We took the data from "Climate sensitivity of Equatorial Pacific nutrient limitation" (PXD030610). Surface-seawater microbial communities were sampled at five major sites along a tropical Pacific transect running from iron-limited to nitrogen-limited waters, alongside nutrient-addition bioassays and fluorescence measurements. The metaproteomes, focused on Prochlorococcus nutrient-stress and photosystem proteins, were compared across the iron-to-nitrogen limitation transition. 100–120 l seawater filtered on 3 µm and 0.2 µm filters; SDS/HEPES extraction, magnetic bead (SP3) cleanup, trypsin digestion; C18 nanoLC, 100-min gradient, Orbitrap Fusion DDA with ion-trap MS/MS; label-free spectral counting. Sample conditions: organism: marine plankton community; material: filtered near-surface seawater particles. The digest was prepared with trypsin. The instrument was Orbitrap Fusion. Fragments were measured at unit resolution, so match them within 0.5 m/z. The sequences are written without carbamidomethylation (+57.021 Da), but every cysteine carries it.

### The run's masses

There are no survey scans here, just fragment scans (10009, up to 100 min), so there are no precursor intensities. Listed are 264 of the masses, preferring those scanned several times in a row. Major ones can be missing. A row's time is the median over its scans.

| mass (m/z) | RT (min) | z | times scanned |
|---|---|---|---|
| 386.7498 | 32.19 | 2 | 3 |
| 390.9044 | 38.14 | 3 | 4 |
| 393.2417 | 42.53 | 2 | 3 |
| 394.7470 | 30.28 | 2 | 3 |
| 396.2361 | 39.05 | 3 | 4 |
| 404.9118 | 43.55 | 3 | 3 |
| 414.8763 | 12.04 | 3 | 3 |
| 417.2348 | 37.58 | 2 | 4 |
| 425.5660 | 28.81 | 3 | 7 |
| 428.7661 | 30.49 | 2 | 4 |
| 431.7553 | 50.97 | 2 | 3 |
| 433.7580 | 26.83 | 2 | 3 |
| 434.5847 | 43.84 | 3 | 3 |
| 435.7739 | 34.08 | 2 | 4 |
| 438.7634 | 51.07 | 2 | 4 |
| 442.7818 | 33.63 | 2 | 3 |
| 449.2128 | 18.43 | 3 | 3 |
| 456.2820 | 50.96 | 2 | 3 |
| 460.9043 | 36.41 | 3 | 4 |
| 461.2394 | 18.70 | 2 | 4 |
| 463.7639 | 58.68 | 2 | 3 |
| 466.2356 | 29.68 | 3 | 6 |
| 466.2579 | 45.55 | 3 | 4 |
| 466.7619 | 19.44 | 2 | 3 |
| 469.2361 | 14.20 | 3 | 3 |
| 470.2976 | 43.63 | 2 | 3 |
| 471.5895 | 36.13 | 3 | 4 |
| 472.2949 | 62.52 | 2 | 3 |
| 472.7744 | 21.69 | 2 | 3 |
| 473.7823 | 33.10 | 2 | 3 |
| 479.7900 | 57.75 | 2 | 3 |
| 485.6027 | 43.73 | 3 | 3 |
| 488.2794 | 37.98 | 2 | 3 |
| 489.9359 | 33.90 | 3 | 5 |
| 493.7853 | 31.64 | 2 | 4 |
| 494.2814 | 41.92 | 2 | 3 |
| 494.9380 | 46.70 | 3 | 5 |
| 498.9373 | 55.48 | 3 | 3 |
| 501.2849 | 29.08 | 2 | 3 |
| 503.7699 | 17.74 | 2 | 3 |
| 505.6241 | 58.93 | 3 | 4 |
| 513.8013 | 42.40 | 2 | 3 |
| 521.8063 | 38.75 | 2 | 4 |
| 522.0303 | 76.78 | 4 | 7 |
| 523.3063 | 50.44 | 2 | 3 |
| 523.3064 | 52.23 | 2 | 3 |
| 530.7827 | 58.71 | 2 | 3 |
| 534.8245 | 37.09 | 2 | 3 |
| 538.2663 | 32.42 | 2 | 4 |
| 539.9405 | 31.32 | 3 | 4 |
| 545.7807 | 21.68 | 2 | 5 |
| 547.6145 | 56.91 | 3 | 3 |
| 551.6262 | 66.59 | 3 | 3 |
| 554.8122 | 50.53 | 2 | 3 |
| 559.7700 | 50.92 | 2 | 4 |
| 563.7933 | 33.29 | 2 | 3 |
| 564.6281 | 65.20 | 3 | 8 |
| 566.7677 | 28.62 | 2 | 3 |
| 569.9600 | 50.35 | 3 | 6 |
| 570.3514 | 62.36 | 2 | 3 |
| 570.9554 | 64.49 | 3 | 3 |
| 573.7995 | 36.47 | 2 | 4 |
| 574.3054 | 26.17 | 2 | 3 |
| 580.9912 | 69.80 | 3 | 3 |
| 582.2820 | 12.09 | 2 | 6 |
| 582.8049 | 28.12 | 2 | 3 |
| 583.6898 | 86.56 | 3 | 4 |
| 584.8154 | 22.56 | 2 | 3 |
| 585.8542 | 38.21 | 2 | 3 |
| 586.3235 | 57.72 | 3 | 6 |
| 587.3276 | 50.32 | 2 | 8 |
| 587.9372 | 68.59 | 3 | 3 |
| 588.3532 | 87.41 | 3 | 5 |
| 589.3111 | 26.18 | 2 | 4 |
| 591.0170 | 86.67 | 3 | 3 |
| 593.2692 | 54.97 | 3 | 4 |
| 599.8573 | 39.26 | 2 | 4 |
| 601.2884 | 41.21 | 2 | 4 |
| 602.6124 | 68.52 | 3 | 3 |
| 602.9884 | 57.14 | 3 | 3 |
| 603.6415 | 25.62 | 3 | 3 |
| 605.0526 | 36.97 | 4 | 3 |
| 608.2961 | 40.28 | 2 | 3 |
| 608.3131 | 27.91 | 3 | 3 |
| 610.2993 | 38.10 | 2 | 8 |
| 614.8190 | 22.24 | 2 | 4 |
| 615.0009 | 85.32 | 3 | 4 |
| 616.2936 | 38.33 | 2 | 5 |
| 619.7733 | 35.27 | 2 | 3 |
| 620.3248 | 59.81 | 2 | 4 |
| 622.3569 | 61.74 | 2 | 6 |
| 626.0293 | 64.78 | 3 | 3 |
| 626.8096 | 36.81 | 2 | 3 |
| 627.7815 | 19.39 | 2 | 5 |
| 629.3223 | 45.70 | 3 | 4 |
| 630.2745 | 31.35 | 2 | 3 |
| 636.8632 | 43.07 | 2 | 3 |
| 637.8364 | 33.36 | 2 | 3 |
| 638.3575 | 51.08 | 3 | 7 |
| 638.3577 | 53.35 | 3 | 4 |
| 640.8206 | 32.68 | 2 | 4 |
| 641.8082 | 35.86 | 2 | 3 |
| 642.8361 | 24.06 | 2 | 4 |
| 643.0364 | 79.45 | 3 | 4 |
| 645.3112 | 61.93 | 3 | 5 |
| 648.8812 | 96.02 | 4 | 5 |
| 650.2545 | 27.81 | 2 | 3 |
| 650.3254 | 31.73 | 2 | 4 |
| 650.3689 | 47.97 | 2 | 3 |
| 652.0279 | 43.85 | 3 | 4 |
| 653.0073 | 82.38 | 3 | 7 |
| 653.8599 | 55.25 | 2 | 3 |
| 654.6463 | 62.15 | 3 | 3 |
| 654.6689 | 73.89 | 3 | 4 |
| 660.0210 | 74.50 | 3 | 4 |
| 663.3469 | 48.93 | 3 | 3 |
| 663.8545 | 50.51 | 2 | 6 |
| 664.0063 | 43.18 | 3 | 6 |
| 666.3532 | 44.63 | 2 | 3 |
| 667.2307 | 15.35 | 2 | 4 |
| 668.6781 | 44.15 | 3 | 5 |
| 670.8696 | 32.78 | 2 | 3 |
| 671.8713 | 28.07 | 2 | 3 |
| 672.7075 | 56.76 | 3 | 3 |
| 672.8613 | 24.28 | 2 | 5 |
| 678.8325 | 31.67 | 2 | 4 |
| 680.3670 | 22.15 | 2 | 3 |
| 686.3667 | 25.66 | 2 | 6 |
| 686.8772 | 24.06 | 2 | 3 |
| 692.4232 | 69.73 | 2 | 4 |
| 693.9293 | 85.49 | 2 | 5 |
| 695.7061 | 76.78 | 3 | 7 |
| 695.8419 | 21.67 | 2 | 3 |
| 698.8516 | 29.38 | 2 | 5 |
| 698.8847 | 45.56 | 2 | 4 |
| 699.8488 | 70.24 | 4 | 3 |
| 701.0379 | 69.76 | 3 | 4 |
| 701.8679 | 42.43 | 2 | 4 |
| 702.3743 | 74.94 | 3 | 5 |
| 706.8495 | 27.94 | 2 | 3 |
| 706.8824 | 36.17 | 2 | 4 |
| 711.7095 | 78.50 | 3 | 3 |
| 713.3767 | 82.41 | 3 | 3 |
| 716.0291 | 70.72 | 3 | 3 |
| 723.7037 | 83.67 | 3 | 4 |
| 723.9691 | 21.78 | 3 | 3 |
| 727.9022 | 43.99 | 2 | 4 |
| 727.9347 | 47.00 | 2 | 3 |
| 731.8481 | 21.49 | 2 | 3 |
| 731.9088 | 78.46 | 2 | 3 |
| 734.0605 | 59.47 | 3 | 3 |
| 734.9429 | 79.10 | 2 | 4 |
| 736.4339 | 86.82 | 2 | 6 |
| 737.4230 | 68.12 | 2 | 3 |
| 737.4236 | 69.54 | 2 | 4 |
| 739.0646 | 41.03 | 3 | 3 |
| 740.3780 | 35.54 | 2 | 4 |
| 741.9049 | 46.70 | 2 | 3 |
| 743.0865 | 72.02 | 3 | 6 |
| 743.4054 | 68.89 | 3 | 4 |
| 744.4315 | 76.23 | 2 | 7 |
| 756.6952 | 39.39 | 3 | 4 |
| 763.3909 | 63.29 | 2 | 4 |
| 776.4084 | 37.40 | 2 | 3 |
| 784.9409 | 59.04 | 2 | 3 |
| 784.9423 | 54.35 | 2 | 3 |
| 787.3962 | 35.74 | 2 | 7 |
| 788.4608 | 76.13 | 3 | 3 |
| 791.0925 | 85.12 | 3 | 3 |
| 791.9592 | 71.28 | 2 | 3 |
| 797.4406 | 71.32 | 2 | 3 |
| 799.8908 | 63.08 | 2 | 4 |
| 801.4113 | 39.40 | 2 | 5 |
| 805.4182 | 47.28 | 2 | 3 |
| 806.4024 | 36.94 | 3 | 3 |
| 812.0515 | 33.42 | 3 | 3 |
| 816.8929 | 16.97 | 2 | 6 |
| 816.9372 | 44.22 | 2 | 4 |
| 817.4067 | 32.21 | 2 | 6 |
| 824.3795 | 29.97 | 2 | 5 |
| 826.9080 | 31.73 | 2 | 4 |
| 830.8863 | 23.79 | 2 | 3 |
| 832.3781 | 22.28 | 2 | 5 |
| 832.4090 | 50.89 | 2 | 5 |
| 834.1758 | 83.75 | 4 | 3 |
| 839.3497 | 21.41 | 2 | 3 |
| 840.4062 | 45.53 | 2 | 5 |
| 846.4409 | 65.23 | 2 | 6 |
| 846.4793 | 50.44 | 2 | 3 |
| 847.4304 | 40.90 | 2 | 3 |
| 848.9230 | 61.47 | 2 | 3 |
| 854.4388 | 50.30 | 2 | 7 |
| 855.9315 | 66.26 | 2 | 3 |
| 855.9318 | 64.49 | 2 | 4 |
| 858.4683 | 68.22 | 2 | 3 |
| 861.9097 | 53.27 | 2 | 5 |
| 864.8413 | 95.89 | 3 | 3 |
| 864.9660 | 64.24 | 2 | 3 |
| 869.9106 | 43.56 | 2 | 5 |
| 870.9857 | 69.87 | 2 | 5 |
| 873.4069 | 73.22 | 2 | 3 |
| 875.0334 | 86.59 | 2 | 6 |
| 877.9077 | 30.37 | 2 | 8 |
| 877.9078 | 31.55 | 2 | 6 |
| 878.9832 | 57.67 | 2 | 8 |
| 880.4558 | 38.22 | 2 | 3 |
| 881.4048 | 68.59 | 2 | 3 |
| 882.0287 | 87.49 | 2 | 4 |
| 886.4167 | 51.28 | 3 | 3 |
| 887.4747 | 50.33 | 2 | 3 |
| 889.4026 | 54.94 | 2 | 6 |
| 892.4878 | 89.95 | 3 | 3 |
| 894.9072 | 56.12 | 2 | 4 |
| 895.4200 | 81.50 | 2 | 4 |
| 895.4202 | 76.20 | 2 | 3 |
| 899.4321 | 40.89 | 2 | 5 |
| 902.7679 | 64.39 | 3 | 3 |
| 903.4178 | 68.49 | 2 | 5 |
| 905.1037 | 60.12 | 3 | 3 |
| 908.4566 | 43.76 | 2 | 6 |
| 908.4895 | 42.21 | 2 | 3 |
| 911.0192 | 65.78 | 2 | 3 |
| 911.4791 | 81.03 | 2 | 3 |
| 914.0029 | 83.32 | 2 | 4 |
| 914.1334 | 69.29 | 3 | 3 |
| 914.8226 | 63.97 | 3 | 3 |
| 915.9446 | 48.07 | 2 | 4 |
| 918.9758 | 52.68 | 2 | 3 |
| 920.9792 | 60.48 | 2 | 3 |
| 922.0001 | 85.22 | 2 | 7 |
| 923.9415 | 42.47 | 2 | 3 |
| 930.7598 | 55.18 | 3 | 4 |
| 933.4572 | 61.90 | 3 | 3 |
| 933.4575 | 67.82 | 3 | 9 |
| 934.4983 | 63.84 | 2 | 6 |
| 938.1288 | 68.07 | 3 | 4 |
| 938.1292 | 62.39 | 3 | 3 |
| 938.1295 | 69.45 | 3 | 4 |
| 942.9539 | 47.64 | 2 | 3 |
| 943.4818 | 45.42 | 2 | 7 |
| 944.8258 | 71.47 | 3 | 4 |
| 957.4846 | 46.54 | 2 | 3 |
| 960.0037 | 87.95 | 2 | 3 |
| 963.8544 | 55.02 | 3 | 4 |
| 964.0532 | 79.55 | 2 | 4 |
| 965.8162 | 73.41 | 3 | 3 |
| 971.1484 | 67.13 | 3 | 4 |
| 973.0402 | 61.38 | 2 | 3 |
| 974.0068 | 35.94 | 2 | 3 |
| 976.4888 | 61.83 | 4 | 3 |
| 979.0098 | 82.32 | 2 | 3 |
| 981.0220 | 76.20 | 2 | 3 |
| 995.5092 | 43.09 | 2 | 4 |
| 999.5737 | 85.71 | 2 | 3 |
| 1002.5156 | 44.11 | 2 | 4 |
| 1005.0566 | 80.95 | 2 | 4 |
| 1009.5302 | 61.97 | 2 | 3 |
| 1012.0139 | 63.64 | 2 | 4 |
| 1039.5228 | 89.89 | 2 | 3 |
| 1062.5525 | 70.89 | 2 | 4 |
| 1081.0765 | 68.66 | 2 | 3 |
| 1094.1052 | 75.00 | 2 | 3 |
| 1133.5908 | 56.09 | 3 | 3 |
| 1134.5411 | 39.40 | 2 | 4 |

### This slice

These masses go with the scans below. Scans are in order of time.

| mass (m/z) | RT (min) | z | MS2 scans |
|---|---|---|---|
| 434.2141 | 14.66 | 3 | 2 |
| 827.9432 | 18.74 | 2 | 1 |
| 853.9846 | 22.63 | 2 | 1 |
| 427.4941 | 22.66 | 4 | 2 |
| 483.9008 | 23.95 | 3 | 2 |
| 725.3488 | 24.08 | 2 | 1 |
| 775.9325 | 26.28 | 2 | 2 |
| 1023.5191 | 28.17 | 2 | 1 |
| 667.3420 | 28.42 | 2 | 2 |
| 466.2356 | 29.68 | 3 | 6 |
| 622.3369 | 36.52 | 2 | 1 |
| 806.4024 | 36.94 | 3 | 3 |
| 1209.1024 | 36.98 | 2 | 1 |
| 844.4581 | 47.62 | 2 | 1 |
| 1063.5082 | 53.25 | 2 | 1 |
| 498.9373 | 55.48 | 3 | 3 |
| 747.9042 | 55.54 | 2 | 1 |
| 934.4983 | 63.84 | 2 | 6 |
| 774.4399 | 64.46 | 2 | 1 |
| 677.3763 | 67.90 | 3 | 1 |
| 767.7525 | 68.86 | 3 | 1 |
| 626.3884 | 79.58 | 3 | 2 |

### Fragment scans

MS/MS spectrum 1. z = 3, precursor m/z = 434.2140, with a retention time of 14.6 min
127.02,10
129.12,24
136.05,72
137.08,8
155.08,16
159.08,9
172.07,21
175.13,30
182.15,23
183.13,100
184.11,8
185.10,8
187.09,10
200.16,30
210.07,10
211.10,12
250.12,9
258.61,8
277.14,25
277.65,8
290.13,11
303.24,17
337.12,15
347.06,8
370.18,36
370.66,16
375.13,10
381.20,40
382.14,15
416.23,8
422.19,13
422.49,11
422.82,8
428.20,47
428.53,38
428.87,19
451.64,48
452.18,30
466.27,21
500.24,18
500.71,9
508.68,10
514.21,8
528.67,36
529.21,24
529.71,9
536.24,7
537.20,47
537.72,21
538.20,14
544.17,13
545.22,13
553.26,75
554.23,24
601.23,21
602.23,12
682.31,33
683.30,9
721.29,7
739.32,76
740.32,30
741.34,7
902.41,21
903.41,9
Putative peptide: QVGNYGESYKR, probability 0.99
Matched peaks: y1 +R 175.13 | y2 +K 303.24 | y3 +Y 466.27 | y4 +S 553.26 | y4 2+ 277.14 | y5 +E 682.31 | y6 +G 739.32 | y6 2+ 370.18 | y7 +Y 902.41 | y7 2+ 451.64 | y8 2+ +N 508.68 | y9 2+ +G 537.20 | b7 2+ 375.13 | y4-NH3 536.24 | y6-H2O 721.29 | b2-H2O 210.07 | b2-NH3 211.10 | b4-H2O 381.20 | b6-H2O 601.23 | a2 200.16 | p-H2O 3+ 428.20 | imm(Y) 136.05 | y4 M+1 554.23 | y5 M+1 683.30 | y6 M+1 740.32 | y7 M+1 903.41

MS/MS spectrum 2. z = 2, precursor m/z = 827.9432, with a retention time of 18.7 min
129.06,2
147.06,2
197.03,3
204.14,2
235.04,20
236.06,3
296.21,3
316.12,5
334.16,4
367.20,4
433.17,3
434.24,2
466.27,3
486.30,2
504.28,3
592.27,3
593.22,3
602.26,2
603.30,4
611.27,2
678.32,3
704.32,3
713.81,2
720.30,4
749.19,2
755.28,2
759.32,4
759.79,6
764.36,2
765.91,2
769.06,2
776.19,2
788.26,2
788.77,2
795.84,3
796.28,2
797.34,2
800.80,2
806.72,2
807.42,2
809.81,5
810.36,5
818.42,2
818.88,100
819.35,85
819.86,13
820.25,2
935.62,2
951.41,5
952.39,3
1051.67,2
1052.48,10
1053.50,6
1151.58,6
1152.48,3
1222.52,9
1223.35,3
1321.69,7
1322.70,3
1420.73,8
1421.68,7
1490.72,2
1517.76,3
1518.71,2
Putative peptide: HPVVAVTGSSGAGTSTVK, probability 0.99
Matched peaks: y1 +K 147.06 | y4 +STV 434.24 | y6 +GT 592.27 | y8 +GA 720.30 | y9 +S 807.42 | y11 +GS 951.41 | y12 +T 1052.48 | y13 +V 1151.58 | y14 +A 1222.52 | y15 +V 1321.69 | y16 +V 1420.73 | y17 +P 1517.76 | y17 2+ 759.32 | b2 +HP 235.04 | b3 +V 334.16 | b4 +V 433.17 | b5 +A 504.28 | b6 +V 603.30 | b7 +T 704.32 | y1-H2O 129.06 | b3-H2O 316.12 | b5-H2O 486.30 | b17-H2O 1490.72 | p-H2O 2+ 818.88 | y11 M+1 952.39 | y12 M+1 1053.50 | y13 M+1 1152.48 | y14 M+1 1223.35 | y15 M+1 1322.70 | y16 M+1 1421.68 | y17 M+1 1518.71

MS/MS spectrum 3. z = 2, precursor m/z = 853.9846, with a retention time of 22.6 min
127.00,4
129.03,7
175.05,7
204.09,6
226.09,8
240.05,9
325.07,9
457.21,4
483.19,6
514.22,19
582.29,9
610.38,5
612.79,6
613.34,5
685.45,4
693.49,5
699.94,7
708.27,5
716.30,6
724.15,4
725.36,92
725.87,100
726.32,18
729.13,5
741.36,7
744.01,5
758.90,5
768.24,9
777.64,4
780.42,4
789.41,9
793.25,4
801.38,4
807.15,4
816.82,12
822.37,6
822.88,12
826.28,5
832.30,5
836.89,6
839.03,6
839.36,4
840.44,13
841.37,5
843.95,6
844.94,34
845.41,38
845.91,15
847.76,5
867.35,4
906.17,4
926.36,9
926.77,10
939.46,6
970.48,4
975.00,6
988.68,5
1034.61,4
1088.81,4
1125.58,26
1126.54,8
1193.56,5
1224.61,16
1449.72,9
Putative peptide: EKPQVGEVVQVGPGKR, probability 0.99
Matched peaks: y1 +R 175.05 | y4 +PGK 457.21 | y5 +G 514.22 | y6 +V 613.34 | y7 +Q 741.36 | y8 +V 840.44 | y9 +V 939.46 | y11 +GE 1125.58 | y12 +V 1224.61 | y12 2+ 612.79 | y14 +PQ 1449.72 | y14 2+ 725.87 | y15 2+ +K 789.41 | b4 483.19 | b5 +V 582.29 | b7 +GE 768.24 | b8 +V 867.35 | b11 +VQV 1193.56 | y15-H2O 2+ 780.42 | b2-H2O 240.05 | a8 839.36 | p-H2O 2+ 844.94 | y8 M+1 841.37 | y11 M+1 1126.54

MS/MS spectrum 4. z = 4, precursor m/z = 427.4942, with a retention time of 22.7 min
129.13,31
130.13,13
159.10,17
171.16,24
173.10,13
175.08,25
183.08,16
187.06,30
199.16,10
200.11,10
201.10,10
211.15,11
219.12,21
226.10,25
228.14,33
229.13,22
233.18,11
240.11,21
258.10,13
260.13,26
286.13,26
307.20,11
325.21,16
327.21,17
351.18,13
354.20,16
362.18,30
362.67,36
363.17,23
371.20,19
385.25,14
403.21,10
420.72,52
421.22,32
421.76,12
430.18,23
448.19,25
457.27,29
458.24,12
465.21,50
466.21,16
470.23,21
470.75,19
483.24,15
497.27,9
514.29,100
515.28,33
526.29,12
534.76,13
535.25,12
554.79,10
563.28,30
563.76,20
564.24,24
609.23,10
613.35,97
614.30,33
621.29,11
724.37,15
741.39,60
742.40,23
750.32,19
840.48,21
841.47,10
The same neutral mass as scan 3, in a different charge state and at about the same time. Shared peaks include scan 3's b4, y1, y4, y5, y6, y7 and y8.
Putative peptide: EKPQVGEVVQVGPGKR, probability 0.99
Matched peaks: y1 +R 175.08 | y4 +PGK 457.27 | y5 +G 514.29 | y6 +V 613.35 | y6 2+ 307.20 | y7 +Q 741.39 | y8 +V 840.48 | y8 2+ 420.72 | y9 2+ +V 470.23 | y10 2+ +E 534.76 | y11 2+ +G 563.28 | b2 +EK 258.10 | b4 +PQ 483.24 | y2-NH3 286.13 | y5-NH3 497.27 | y7-NH3 724.37 | b2-H2O 240.11 | b4-H2O 465.21 | b6-H2O 621.29 | b7-H2O 750.32 | a3 327.21 | y4 M+1 458.24 | y5 M+1 515.28 | y6 M+1 614.30 | y7 M+1 742.40 | y8 M+1 841.47

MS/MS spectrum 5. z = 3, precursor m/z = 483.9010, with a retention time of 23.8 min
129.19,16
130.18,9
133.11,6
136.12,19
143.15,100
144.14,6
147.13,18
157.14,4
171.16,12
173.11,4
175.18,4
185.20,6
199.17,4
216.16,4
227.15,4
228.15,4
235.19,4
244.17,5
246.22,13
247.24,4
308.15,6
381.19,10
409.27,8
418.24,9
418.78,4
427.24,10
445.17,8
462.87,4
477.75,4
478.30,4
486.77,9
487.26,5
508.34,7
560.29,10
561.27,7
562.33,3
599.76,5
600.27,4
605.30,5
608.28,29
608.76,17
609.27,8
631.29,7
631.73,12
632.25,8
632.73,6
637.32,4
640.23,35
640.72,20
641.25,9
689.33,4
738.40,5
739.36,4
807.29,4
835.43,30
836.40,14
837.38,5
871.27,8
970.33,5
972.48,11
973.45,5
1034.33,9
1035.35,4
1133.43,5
Putative peptide: GICM(ox)HPTEVYVK, probability 0.99
Matched peaks: y1 +K 147.13 | y2 +V 246.22 | y3 +Y 409.27 | y4 +V 508.34 | y5 +E 637.32 | y6 +T 738.40 | y7 +P 835.43 | y7 2+ 418.24 | y8 +H 972.48 | y8 2+ 486.77 | y9 2+ +M(ox) 560.29 | y10 2+ +C 640.23 | y10 3+ 427.24 | b2 +GI 171.16 | b5 2+ +CM(ox)H 308.15 | y1-H2O 129.19 | a2 143.15 | imm(Y) 136.12 | y7 M+1 836.40 | y8 M+1 973.45

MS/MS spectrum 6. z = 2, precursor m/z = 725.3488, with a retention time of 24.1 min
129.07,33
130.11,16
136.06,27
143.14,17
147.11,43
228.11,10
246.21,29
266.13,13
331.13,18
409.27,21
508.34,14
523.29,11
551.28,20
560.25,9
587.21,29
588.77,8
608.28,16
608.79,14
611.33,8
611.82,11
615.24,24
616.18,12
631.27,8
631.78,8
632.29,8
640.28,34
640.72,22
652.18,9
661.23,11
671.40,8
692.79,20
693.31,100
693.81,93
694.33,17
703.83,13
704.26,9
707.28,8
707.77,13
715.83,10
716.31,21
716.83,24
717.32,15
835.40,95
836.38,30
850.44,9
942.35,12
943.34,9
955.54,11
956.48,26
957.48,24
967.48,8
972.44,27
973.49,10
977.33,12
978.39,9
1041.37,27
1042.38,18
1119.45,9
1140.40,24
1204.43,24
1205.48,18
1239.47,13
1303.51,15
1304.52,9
The same neutral mass as scan 5, in a different charge state and at about the same time. The peaks in common include scan 5's y1, y2, y3, y4, y7, y8, y9 2+ and y10 2+.
Putative peptide: GICM(ox)HPTEVYVK, probability 0.99
Matched peaks: y1 +K 147.11 | y2 +V 246.21 | y3 +Y 409.27 | y4 +V 508.34 | y7 +PTE 835.40 | y8 +H 972.44 | y9 +M(ox) 1119.45 | y9 2+ 560.25 | y10 2+ +C 640.28 | b3 +GIC 331.13 | b5 +M(ox)H 615.24 | b8 +PTE 942.35 | b9 +V 1041.37 | b10 +Y 1204.43 | b11 +V 1303.51 | y1-H2O 129.07 | y2-H2O 228.11 | a2 143.14 | a5 587.21 | p-H2O 2+ 716.31 | imm(Y) 136.06 | b5 M+1 616.18 | y7 M+1 836.38 | y8 M+1 973.49 | b9 M+1 1042.38 | b10 M+1 1205.48 | b11 M+1 1304.52

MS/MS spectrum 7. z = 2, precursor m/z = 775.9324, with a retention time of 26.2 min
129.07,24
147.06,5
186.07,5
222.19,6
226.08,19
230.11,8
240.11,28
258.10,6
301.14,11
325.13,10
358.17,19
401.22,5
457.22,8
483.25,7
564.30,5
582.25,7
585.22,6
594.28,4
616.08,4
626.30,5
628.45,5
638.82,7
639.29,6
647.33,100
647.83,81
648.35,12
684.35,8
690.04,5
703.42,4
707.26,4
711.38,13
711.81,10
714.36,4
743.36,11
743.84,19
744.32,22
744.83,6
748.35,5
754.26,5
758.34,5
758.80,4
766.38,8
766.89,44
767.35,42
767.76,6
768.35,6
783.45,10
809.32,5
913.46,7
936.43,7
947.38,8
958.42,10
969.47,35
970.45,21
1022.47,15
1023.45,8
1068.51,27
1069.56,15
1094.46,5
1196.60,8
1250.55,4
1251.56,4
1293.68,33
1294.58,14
Against scan 4, the neutral mass is about 156.10 Da lighter. The peaks in common include that scan's b2 and b4. Shifted by that mass: that scan's y4 to 301.14 (y3 here), y5 to 358.17 (y4 here), y6 to 457.22 (y5 here), y7 to 585.22 (y6 here), y8 to 684.35 (y7 here).
Putative peptide: EKPQVGEVVQVGPGK, probability 0.99
Matched peaks: y1 +K 147.06 | y3 +PG 301.14 | y4 +G 358.17 | y5 +V 457.22 | y6 +Q 585.22 | y7 +V 684.35 | y8 +V 783.45 | y10 +GE 969.47 | y11 +V 1068.51 | y12 +Q 1196.60 | y13 +P 1293.68 | y13 2+ 647.33 | y14 2+ +K 711.38 | b2 +EK 258.10 | b4 +PQ 483.25 | b5 +V 582.25 | b6 +G 639.29 | b7 +E 768.35 | b10 +VVQ 1094.46 | b12 +VG 1250.55 | y1-H2O 129.07 | y2-H2O 186.07 | y8-NH3 766.38 | b2-H2O 240.11 | b5-H2O 564.30 | a2 230.11 | p-H2O 2+ 766.89 | y10 M+1 970.45 | y11 M+1 1069.56 | y13 M+1 1294.58

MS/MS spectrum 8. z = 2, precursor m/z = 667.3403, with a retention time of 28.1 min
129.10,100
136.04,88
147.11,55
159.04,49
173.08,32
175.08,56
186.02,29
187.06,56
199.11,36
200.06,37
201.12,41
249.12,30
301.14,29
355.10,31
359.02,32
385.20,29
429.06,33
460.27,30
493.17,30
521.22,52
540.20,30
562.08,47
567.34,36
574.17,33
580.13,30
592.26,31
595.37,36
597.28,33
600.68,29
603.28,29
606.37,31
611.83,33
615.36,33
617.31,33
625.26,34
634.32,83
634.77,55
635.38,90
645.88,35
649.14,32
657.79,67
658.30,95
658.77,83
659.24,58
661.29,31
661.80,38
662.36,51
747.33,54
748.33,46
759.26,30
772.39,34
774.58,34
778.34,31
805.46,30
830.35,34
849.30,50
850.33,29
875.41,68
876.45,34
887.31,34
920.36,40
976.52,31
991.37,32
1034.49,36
Putative peptide: no confident match

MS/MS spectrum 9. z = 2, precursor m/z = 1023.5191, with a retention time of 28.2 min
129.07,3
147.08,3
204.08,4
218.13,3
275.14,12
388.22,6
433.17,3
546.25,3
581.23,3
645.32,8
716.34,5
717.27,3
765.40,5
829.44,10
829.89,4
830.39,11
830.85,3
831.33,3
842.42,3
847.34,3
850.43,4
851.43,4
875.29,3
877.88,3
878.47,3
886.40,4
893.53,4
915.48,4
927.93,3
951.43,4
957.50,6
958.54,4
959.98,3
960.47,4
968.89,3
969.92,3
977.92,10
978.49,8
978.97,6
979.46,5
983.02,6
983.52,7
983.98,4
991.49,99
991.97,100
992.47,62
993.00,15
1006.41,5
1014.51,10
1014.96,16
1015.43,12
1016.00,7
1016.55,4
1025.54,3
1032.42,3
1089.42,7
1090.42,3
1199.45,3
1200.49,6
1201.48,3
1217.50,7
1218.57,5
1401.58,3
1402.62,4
Putative peptide: M(ox)RELVAIQGGQCGNQIGAK, probability 0.99
Matched peaks: y1 +K 147.08 | y2 +A 218.13 | y3 +G 275.14 | y4 +I 388.22 | y8 847.34 | y10 +GQ 1032.42 | y11 +G 1089.42 | y12 +Q 1217.50 | y14 +AI 1401.58 | b3 +M(ox)RE 433.17 | b4 +L 546.25 | b5 +V 645.32 | b6 +A 716.34 | b7 +I 829.44 | b8 +Q 957.50 | y1-H2O 129.07 | y8-NH3 830.39 | y12-NH3 1200.49 | b6 M+1 717.27 | b8 M+1 958.54 | y11 M+1 1090.42 | y12-NH3 M+1 1201.48 | y12 M+1 1218.57

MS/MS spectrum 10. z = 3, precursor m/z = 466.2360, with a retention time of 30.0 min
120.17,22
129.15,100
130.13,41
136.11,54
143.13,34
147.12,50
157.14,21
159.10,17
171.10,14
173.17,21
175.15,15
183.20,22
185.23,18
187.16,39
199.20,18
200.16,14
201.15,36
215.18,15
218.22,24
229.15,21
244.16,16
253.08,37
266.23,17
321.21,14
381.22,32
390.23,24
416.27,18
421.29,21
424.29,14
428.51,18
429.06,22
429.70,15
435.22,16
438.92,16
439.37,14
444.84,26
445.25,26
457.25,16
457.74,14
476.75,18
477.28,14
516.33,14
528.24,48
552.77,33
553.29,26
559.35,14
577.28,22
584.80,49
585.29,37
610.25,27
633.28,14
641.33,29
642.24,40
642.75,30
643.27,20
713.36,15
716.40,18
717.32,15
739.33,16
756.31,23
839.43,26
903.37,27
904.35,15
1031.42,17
Putative peptide: IDHKFDLM(ox)YAK, probability 0.85
Matched peaks: y1 +K 147.12 | y2 +A 218.22 | y3 +Y 381.22 | y4 +M(ox) 528.24 | y7 +FDL 903.37 | y8 +K 1031.42 | y8 2+ 516.33 | y9 2+ +H 584.80 | y10 2+ +D 642.24 | b2 +ID 229.15 | b6 3+ 253.08 | b7 2+ +L 435.22 | y1-H2O 129.15 | b4-NH3 477.28 | a2 201.15 | b5 2+ or y5 2+ 321.21 | y5 or b5 641.33 | y6-NH3 or b6-NH3 739.33 | y6 or b6 756.31 | imm(F) 120.17 | imm(Y) 136.11 | y7 M+1 904.35

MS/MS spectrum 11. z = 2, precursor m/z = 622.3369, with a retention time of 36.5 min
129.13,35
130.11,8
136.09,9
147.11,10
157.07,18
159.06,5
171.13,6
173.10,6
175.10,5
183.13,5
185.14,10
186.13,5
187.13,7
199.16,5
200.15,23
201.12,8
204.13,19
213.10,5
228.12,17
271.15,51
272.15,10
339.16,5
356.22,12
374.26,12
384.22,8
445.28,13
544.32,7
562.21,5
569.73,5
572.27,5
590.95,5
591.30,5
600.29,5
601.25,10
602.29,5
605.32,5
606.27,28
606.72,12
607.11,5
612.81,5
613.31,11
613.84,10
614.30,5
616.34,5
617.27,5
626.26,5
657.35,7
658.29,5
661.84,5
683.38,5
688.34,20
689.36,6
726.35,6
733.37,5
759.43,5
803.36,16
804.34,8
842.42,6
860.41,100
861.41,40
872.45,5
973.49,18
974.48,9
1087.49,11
Putative peptide: GVNLGDSGVAGIGK, probability 0.99
Matched peaks: y1 +K 147.11 | y2 +G 204.13 | y4 +GI 374.26 | y5 +A 445.28 | y6 +V 544.32 | y7 +G 601.25 | y8 +S 688.34 | y9 +D 803.36 | y10 +G 860.41 | y11 +L 973.49 | y12 +N 1087.49 | b2 +GV 157.07 | b3 +N 271.15 | b4 +L 384.22 | y2-NH3 187.13 | b7-NH3 626.26 | a2 129.13 | a4 or y4-H2O 356.22 | p-H2O 2+ 613.31 | y8 M+1 689.36 | y9 M+1 804.34 | y10 M+1 861.41 | y11 M+1 974.48

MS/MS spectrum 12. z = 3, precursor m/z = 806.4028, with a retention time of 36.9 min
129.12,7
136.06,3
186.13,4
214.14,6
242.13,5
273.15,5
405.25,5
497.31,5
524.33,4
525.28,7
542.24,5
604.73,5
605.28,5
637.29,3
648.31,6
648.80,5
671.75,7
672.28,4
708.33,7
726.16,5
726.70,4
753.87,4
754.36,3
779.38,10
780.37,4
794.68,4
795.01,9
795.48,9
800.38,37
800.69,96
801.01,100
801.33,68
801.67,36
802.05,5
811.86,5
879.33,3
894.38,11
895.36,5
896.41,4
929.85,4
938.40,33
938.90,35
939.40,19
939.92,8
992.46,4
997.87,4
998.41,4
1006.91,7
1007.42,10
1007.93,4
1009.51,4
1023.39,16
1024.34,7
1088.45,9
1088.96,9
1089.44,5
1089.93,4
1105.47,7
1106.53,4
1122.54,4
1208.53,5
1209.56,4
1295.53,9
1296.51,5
Putative peptide: QLYHPEQIISGKEDAANNYAR, probability 0.60; alternatively QLYHPEQLISGKEDAANNYAR, probability 0.40
Matched peaks for the leading candidate: y5 637.29 | y6 +A 708.33 | y7 +A 779.38 | y8 +D 894.38 | y9 +E 1023.39 | y11 +GK 1208.53 | y11 2+ 604.73 | y12 +S 1295.53 | y12 2+ 648.31 | y17 2+ 938.40 | y18 2+ +H 1007.42 | y19 2+ +Y 1088.96 | b2 +QL 242.13 | b3 +Y 405.25 | b4 +H 542.24 | b8 1009.51 | b9 +I 1122.54 | b4-H2O 524.33 | b4-NH3 525.28 | b7-NH3 879.33 | b8-NH3 992.46 | a2 214.14 | p-H2O 3+ 800.69 | imm(Y) 136.06 | y7 M+1 780.37 | y8 M+1 895.36 | y9 M+1 1024.34 | y12 M+1 1296.51

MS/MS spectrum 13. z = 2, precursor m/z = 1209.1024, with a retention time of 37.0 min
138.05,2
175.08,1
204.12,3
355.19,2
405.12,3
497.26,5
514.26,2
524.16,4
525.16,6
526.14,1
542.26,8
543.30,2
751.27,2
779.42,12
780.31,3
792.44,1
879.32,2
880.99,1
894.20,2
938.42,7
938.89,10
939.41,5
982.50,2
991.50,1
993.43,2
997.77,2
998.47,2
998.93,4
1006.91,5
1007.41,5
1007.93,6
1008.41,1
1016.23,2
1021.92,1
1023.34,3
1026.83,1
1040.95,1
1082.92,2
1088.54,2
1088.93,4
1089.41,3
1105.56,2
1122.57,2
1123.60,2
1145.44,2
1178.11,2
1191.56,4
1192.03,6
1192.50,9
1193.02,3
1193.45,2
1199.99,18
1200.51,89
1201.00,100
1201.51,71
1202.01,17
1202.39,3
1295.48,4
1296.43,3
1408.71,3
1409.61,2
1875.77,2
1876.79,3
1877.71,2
Putative peptide: QLYHPEQIISGKEDAANNYAR, probability 0.60; alternatively QLYHPEQLISGKEDAANNYAR, probability 0.40
Matched peaks for the leading candidate: y1 +R 175.08 | y7 779.42 | y9 +ED 1023.34 | y12 +SGK 1295.48 | y13 +I 1408.71 | y17 1875.77 | y17 2+ 938.42 | y18 2+ +H 1006.91 | y19 2+ +Y 1088.54 | b3 +QLY 405.12 | b4 +H 542.26 | b9 1122.57 | b4-H2O 524.16 | b4-NH3 525.16 | b8-H2O 991.50 | b9-NH3 1105.56 | b10-NH3 1192.50 | a4 514.26 | p-H2O 2+ 1200.51 | p-NH3 2+ 1201.00 | b4-NH3 M+1 526.14 | b4 M+1 543.30 | y7 M+1 780.31 | b9 M+1 1123.60 | y12 M+1 1296.43 | y13 M+1 1409.61

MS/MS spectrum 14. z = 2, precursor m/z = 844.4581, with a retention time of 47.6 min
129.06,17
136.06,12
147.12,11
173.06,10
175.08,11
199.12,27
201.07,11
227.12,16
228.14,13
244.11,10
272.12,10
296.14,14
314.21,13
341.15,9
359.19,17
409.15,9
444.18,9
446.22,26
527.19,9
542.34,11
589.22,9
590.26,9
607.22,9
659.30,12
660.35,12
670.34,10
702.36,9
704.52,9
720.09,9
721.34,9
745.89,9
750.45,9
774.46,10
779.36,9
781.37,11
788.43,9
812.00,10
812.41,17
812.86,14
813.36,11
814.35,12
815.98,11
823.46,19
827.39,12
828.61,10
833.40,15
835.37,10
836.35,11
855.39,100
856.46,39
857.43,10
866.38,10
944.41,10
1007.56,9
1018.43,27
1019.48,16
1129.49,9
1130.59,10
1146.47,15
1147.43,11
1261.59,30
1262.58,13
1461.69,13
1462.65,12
Putative peptide: IISIDQYPVNVSPSR, probability 0.99
Matched peaks: y1 +R 175.08 | y3 +PS 359.19 | y4 +S 446.22 | y6 +NV 659.30 | y8 +PV 855.39 | y9 +Y 1018.43 | y10 +Q 1146.47 | y11 +D 1261.59 | y13 +SI 1461.69 | b2 +II 227.12 | b3 +S 314.21 | b5 +ID 542.34 | b6 +Q 670.34 | b7 +Y 833.40 | y2-H2O 244.11 | y3-H2O 341.15 | y10-NH3 1129.49 | b3-H2O 296.14 | b4-H2O 409.15 | a2 199.12 | p-H2O 2+ 835.37 | imm(Y) 136.06 | y8 M+1 856.46 | y9 M+1 1019.48 | y10 M+1 1147.43 | y11 M+1 1262.58 | y13 M+1 1462.65

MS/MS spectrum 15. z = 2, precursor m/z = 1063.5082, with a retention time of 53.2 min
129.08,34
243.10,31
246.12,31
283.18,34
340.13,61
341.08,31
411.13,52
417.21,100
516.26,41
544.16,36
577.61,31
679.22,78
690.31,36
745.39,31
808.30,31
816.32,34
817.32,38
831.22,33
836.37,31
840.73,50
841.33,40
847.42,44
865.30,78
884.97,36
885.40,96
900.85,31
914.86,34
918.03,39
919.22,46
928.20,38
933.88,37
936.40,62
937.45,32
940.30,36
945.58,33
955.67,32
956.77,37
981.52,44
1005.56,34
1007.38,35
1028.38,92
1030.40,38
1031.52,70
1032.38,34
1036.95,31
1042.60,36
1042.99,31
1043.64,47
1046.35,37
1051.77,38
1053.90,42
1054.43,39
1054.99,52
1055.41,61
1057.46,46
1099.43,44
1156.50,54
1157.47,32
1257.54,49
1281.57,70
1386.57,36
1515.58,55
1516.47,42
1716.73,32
Putative peptide: APNQSIEETGYAWYVGNAR, probability 0.99
Matched peaks: y2 +AR 246.12 | y4 +GN 417.21 | y5 +V 516.26 | y6 +Y 679.22 | y7 +W 865.30 | y8 +A 936.40 | y9 +Y 1099.43 | y10 +G 1156.50 | y11 +T 1257.54 | y12 +E 1386.57 | y13 +E 1515.58 | b3 +APN 283.18 | b4 +Q 411.13 | p-H2O 2+ 1054.43 | y8 M+1 937.45 | y10 M+1 1157.47 | y13 M+1 1516.47

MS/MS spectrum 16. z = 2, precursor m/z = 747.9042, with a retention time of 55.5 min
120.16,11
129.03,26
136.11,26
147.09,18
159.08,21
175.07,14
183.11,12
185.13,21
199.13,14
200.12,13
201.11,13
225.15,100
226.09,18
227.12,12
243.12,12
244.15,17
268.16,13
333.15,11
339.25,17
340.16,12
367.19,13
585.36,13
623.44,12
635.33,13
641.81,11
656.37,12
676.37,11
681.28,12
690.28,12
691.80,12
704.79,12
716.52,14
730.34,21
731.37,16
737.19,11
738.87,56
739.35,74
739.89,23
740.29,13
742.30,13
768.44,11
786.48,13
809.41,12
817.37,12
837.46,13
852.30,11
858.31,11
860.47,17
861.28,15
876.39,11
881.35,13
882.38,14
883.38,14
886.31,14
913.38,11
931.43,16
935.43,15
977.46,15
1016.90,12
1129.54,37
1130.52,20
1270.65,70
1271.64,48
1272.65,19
Putative peptide: HSPELAIALETWK, probability 0.99
Matched peaks: y1 +K 147.09 | y2 +W 333.15 | y5 +LET 676.37 | y7 +IA 860.47 | y8 +A 931.43 | y11 +PEL 1270.65 | b2 +HS 225.15 | b6 635.33 | y1-H2O 129.03 | b7-H2O or y6-NH3 730.34 | p-H2O 2+ 739.35 | imm(W) 159.08 | y11 M+1 1271.64

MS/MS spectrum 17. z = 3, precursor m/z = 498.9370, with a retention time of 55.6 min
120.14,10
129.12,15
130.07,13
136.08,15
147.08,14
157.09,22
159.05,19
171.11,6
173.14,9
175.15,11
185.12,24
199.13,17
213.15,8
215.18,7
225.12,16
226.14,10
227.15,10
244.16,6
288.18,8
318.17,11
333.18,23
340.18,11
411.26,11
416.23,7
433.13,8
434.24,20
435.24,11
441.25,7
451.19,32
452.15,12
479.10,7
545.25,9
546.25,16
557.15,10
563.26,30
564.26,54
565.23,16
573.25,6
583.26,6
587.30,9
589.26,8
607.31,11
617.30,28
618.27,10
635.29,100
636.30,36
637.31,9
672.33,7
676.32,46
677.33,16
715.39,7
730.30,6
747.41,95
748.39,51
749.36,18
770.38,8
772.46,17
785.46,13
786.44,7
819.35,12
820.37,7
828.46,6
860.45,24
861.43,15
The same neutral mass as scan 16, at another charge and at about the same time. The peaks in common include that scan's b2, b6, y1, y2, y5 and y7.
Putative peptide: HSPELAIALETWK, probability 0.99
Matched peaks: y1 +K 147.08 | y2 +W 333.18 | y3 +T 434.24 | y4 +E 563.26 | y5 +L 676.32 | y6 +A 747.41 | y7 +I 860.45 | y10 2+ +ELA 587.30 | b2 +HS 225.12 | b4 +PE 451.19 | b5 +L 564.26 | b6 +A 635.29 | b6 2+ 318.17 | b8 +IA 819.35 | y1-H2O 129.12 | y3-H2O 416.23 | y4-H2O 545.25 | b4-H2O 433.13 | b6-H2O 617.30 | b5-H2O or y4-NH3 546.25 | imm(W) 159.05 | b4 M+1 452.15 | b5 M+1 565.23 | b6-H2O M+1 618.27 | b6 M+1 636.30 | y5 M+1 677.33 | b8 M+1 820.37 | y7 M+1 861.43

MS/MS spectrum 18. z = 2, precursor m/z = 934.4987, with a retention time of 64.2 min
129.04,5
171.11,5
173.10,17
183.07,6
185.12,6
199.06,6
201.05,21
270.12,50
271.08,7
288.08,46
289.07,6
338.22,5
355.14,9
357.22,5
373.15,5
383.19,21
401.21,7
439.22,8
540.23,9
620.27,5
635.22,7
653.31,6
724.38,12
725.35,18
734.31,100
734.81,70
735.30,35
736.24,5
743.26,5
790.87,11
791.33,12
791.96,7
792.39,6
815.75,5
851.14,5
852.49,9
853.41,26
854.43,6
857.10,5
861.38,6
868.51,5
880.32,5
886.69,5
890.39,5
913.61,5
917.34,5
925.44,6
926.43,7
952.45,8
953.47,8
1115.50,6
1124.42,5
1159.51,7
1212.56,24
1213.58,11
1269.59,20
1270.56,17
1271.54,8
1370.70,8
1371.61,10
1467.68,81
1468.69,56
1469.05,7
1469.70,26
Putative peptide: SLSLPTGPYVEALTYTR, probability 0.99
Matched peaks: y3 +YTR 439.22 | y4 +T 540.23 | y5 +L 653.31 | y6 +A 724.38 | y7 +E 853.41 | y8 +V 952.45 | y9 +Y 1115.50 | y10 +P 1212.56 | y11 +G 1269.59 | y12 +T 1370.70 | y13 +P 1467.68 | y13 2+ 734.31 | y14 2+ +L 791.33 | b2 +SL 201.05 | b3 +S 288.08 | b4 +L 401.21 | b2-H2O 183.07 | b3-H2O 270.12 | b4-H2O 383.19 | a2 173.10 | a4 373.15 | a8 or y13-H2O 2+ 725.35 | p-H2O 2+ 925.44 | y7 M+1 854.43 | y10 M+1 1213.58 | y11 M+1 1270.56 | y13 M+1 1468.69

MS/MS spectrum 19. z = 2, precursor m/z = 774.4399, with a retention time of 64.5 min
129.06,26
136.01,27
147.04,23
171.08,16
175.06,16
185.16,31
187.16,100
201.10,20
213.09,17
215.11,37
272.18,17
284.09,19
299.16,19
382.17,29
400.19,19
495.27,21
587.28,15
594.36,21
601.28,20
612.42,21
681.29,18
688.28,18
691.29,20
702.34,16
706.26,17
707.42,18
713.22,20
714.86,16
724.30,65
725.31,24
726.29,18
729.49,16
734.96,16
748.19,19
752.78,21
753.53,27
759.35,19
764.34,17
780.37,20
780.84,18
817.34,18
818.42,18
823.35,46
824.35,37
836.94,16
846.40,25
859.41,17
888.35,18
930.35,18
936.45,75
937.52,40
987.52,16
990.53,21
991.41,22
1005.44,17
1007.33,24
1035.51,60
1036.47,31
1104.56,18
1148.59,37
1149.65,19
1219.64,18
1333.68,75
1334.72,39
Putative peptide: TLGGALVLVGYDEIK, probability 0.99
Matched peaks: y1 +K 147.04 | y6 724.30 | y7 +V 823.35 | y8 +L 936.45 | y9 +V 1035.51 | y10 +L 1148.59 | y11 +A 1219.64 | y13 +GG 1333.68 | b2 +TL 215.11 | b3 +G 272.18 | b5 +GA 400.19 | b7 +LV 612.42 | y1-H2O 129.06 | y6-H2O 706.26 | b5-H2O 382.17 | b6-H2O 495.27 | b7-H2O 594.36 | b8-H2O 707.42 | a2 187.16 | imm(Y) 136.01 | y8 M+1 937.52 | y9 M+1 1036.47 | y10 M+1 1149.65 | y13 M+1 1334.72

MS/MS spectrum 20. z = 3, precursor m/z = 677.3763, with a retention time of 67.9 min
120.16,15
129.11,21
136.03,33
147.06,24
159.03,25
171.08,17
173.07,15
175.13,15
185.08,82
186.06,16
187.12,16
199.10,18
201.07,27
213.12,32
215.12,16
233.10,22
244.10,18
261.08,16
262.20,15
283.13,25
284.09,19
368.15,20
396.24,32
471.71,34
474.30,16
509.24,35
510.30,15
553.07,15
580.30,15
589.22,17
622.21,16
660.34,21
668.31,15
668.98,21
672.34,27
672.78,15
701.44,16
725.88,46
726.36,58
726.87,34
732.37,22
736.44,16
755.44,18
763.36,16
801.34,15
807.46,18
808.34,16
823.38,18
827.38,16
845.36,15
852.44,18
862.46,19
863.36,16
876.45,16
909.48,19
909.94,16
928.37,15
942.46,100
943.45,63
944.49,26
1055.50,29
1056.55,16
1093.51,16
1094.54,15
Putative peptide: VIFGYPGGAILPIYDAVHK, probability 0.99
Matched peaks: y1 +K 147.06 | y2 +H 284.09 | y6 732.37 | y7 +I 845.36 | y8 +P 942.46 | y8 2+ 471.71 | y9 +L 1055.50 | y14 2+ 726.36 | y15 2+ +Y 807.46 | y17 2+ +FG 909.48 | b2 +VI 213.12 | b5 +FGY 580.30 | b9 862.46 | a2 185.08 | a8 763.36 | imm(F) 120.16 | imm(Y) 136.03 | y8 M+1 943.45 | y9 M+1 1056.55

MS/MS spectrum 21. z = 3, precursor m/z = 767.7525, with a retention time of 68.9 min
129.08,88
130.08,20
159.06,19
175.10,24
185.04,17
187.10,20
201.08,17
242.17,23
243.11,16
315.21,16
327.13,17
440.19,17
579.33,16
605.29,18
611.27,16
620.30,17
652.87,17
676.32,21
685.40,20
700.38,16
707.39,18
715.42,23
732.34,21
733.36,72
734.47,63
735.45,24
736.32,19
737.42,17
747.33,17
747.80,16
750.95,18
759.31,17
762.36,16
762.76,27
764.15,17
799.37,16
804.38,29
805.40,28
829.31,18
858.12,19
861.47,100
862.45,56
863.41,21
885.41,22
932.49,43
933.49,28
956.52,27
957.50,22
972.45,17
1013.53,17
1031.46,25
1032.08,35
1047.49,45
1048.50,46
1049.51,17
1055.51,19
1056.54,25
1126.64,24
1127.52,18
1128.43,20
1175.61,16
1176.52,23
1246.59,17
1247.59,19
Putative peptide: IKPGGDIFQVAQDAGAGGLAFIR, probability 0.99
Matched peaks: y1 +R 175.10 | y7 733.36 | y9 +GA 861.47 | y10 +A 932.49 | y11 +D 1047.49 | y12 +Q 1175.61 | y13 +A 1246.59 | b2 +IK 242.17 | b9 956.52 | b11 +VA 1126.64 | b13 2+ +QD 685.40 | y7-H2O 715.42 | y6 or b13-H2O 2+ 676.32 | y8 or b17-H2O 2+ 804.38 | y9 M+1 862.45 | y10 M+1 933.49 | b11 M+1 1127.52

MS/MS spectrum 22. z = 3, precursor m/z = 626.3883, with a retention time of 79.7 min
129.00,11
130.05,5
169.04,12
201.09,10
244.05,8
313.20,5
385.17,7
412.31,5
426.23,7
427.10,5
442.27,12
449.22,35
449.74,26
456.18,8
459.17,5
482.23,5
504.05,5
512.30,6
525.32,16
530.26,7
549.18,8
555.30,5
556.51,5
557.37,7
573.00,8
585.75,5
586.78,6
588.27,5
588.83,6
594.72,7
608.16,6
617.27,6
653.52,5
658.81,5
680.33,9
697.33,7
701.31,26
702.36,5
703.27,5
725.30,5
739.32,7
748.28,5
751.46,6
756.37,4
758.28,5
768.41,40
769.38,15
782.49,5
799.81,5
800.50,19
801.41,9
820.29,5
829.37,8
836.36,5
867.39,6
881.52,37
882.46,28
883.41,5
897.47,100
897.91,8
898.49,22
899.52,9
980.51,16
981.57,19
Putative peptide: KIALVQDLVPVLEQIAK, probability 0.99
Matched peaks: y4 459.17 | y5 +E 588.27 | y6 +L 701.31 | y7 +V 800.50 | y8 +P 897.47 | y8 2+ 449.22 | y10 2+ +LV 555.30 | b4 426.23 | b5 +V 525.32 | b6 +Q 653.52 | b7 +D 768.41 | b8 +L 881.52 | b9 +V 980.51 | b11 2+ +PV 588.83 | y1-H2O 129.00 | y2-NH3 201.09 | y4-NH3 442.27 | y6 M+1 702.36 | b7 M+1 769.38 | y7 M+1 801.41

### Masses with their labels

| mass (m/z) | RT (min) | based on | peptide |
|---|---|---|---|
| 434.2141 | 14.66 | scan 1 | QVGNYGESYKR |
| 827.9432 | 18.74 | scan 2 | HPVVAVTGSSGAGTSTVK |
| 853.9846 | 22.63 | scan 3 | EKPQVGEVVQVGPGKR |
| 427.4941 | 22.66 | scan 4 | EKPQVGEVVQVGPGKR |
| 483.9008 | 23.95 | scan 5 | GICM(ox)HPTEVYVK |
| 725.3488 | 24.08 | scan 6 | GICM(ox)HPTEVYVK |
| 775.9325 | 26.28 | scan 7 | EKPQVGEVVQVGPGK |
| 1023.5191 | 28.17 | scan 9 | M(ox)RELVAIQGGQCGNQIGAK |
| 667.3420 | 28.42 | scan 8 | not assigned |
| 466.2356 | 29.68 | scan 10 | IDHKFDLM(ox)YAK |
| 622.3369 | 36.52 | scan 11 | GVNLGDSGVAGIGK |
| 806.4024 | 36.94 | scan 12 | QLYHPEQIISGKEDAANNYAR (I or L uncertain) |
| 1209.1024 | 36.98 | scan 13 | QLYHPEQIISGKEDAANNYAR (I or L uncertain) |
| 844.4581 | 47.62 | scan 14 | IISIDQYPVNVSPSR |
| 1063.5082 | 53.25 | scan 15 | APNQSIEETGYAWYVGNAR |
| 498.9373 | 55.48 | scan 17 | HSPELAIALETWK |
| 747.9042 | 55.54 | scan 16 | HSPELAIALETWK |
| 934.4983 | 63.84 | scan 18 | SLSLPTGPYVEALTYTR |
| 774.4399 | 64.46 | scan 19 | TLGGALVLVGYDEIK |
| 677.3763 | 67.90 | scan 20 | VIFGYPGGAILPIYDAVHK |
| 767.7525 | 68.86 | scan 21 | IKPGGDIFQVAQDAGAGGLAFIR |
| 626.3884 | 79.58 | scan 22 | KIALVQDLVPVLEQIAK |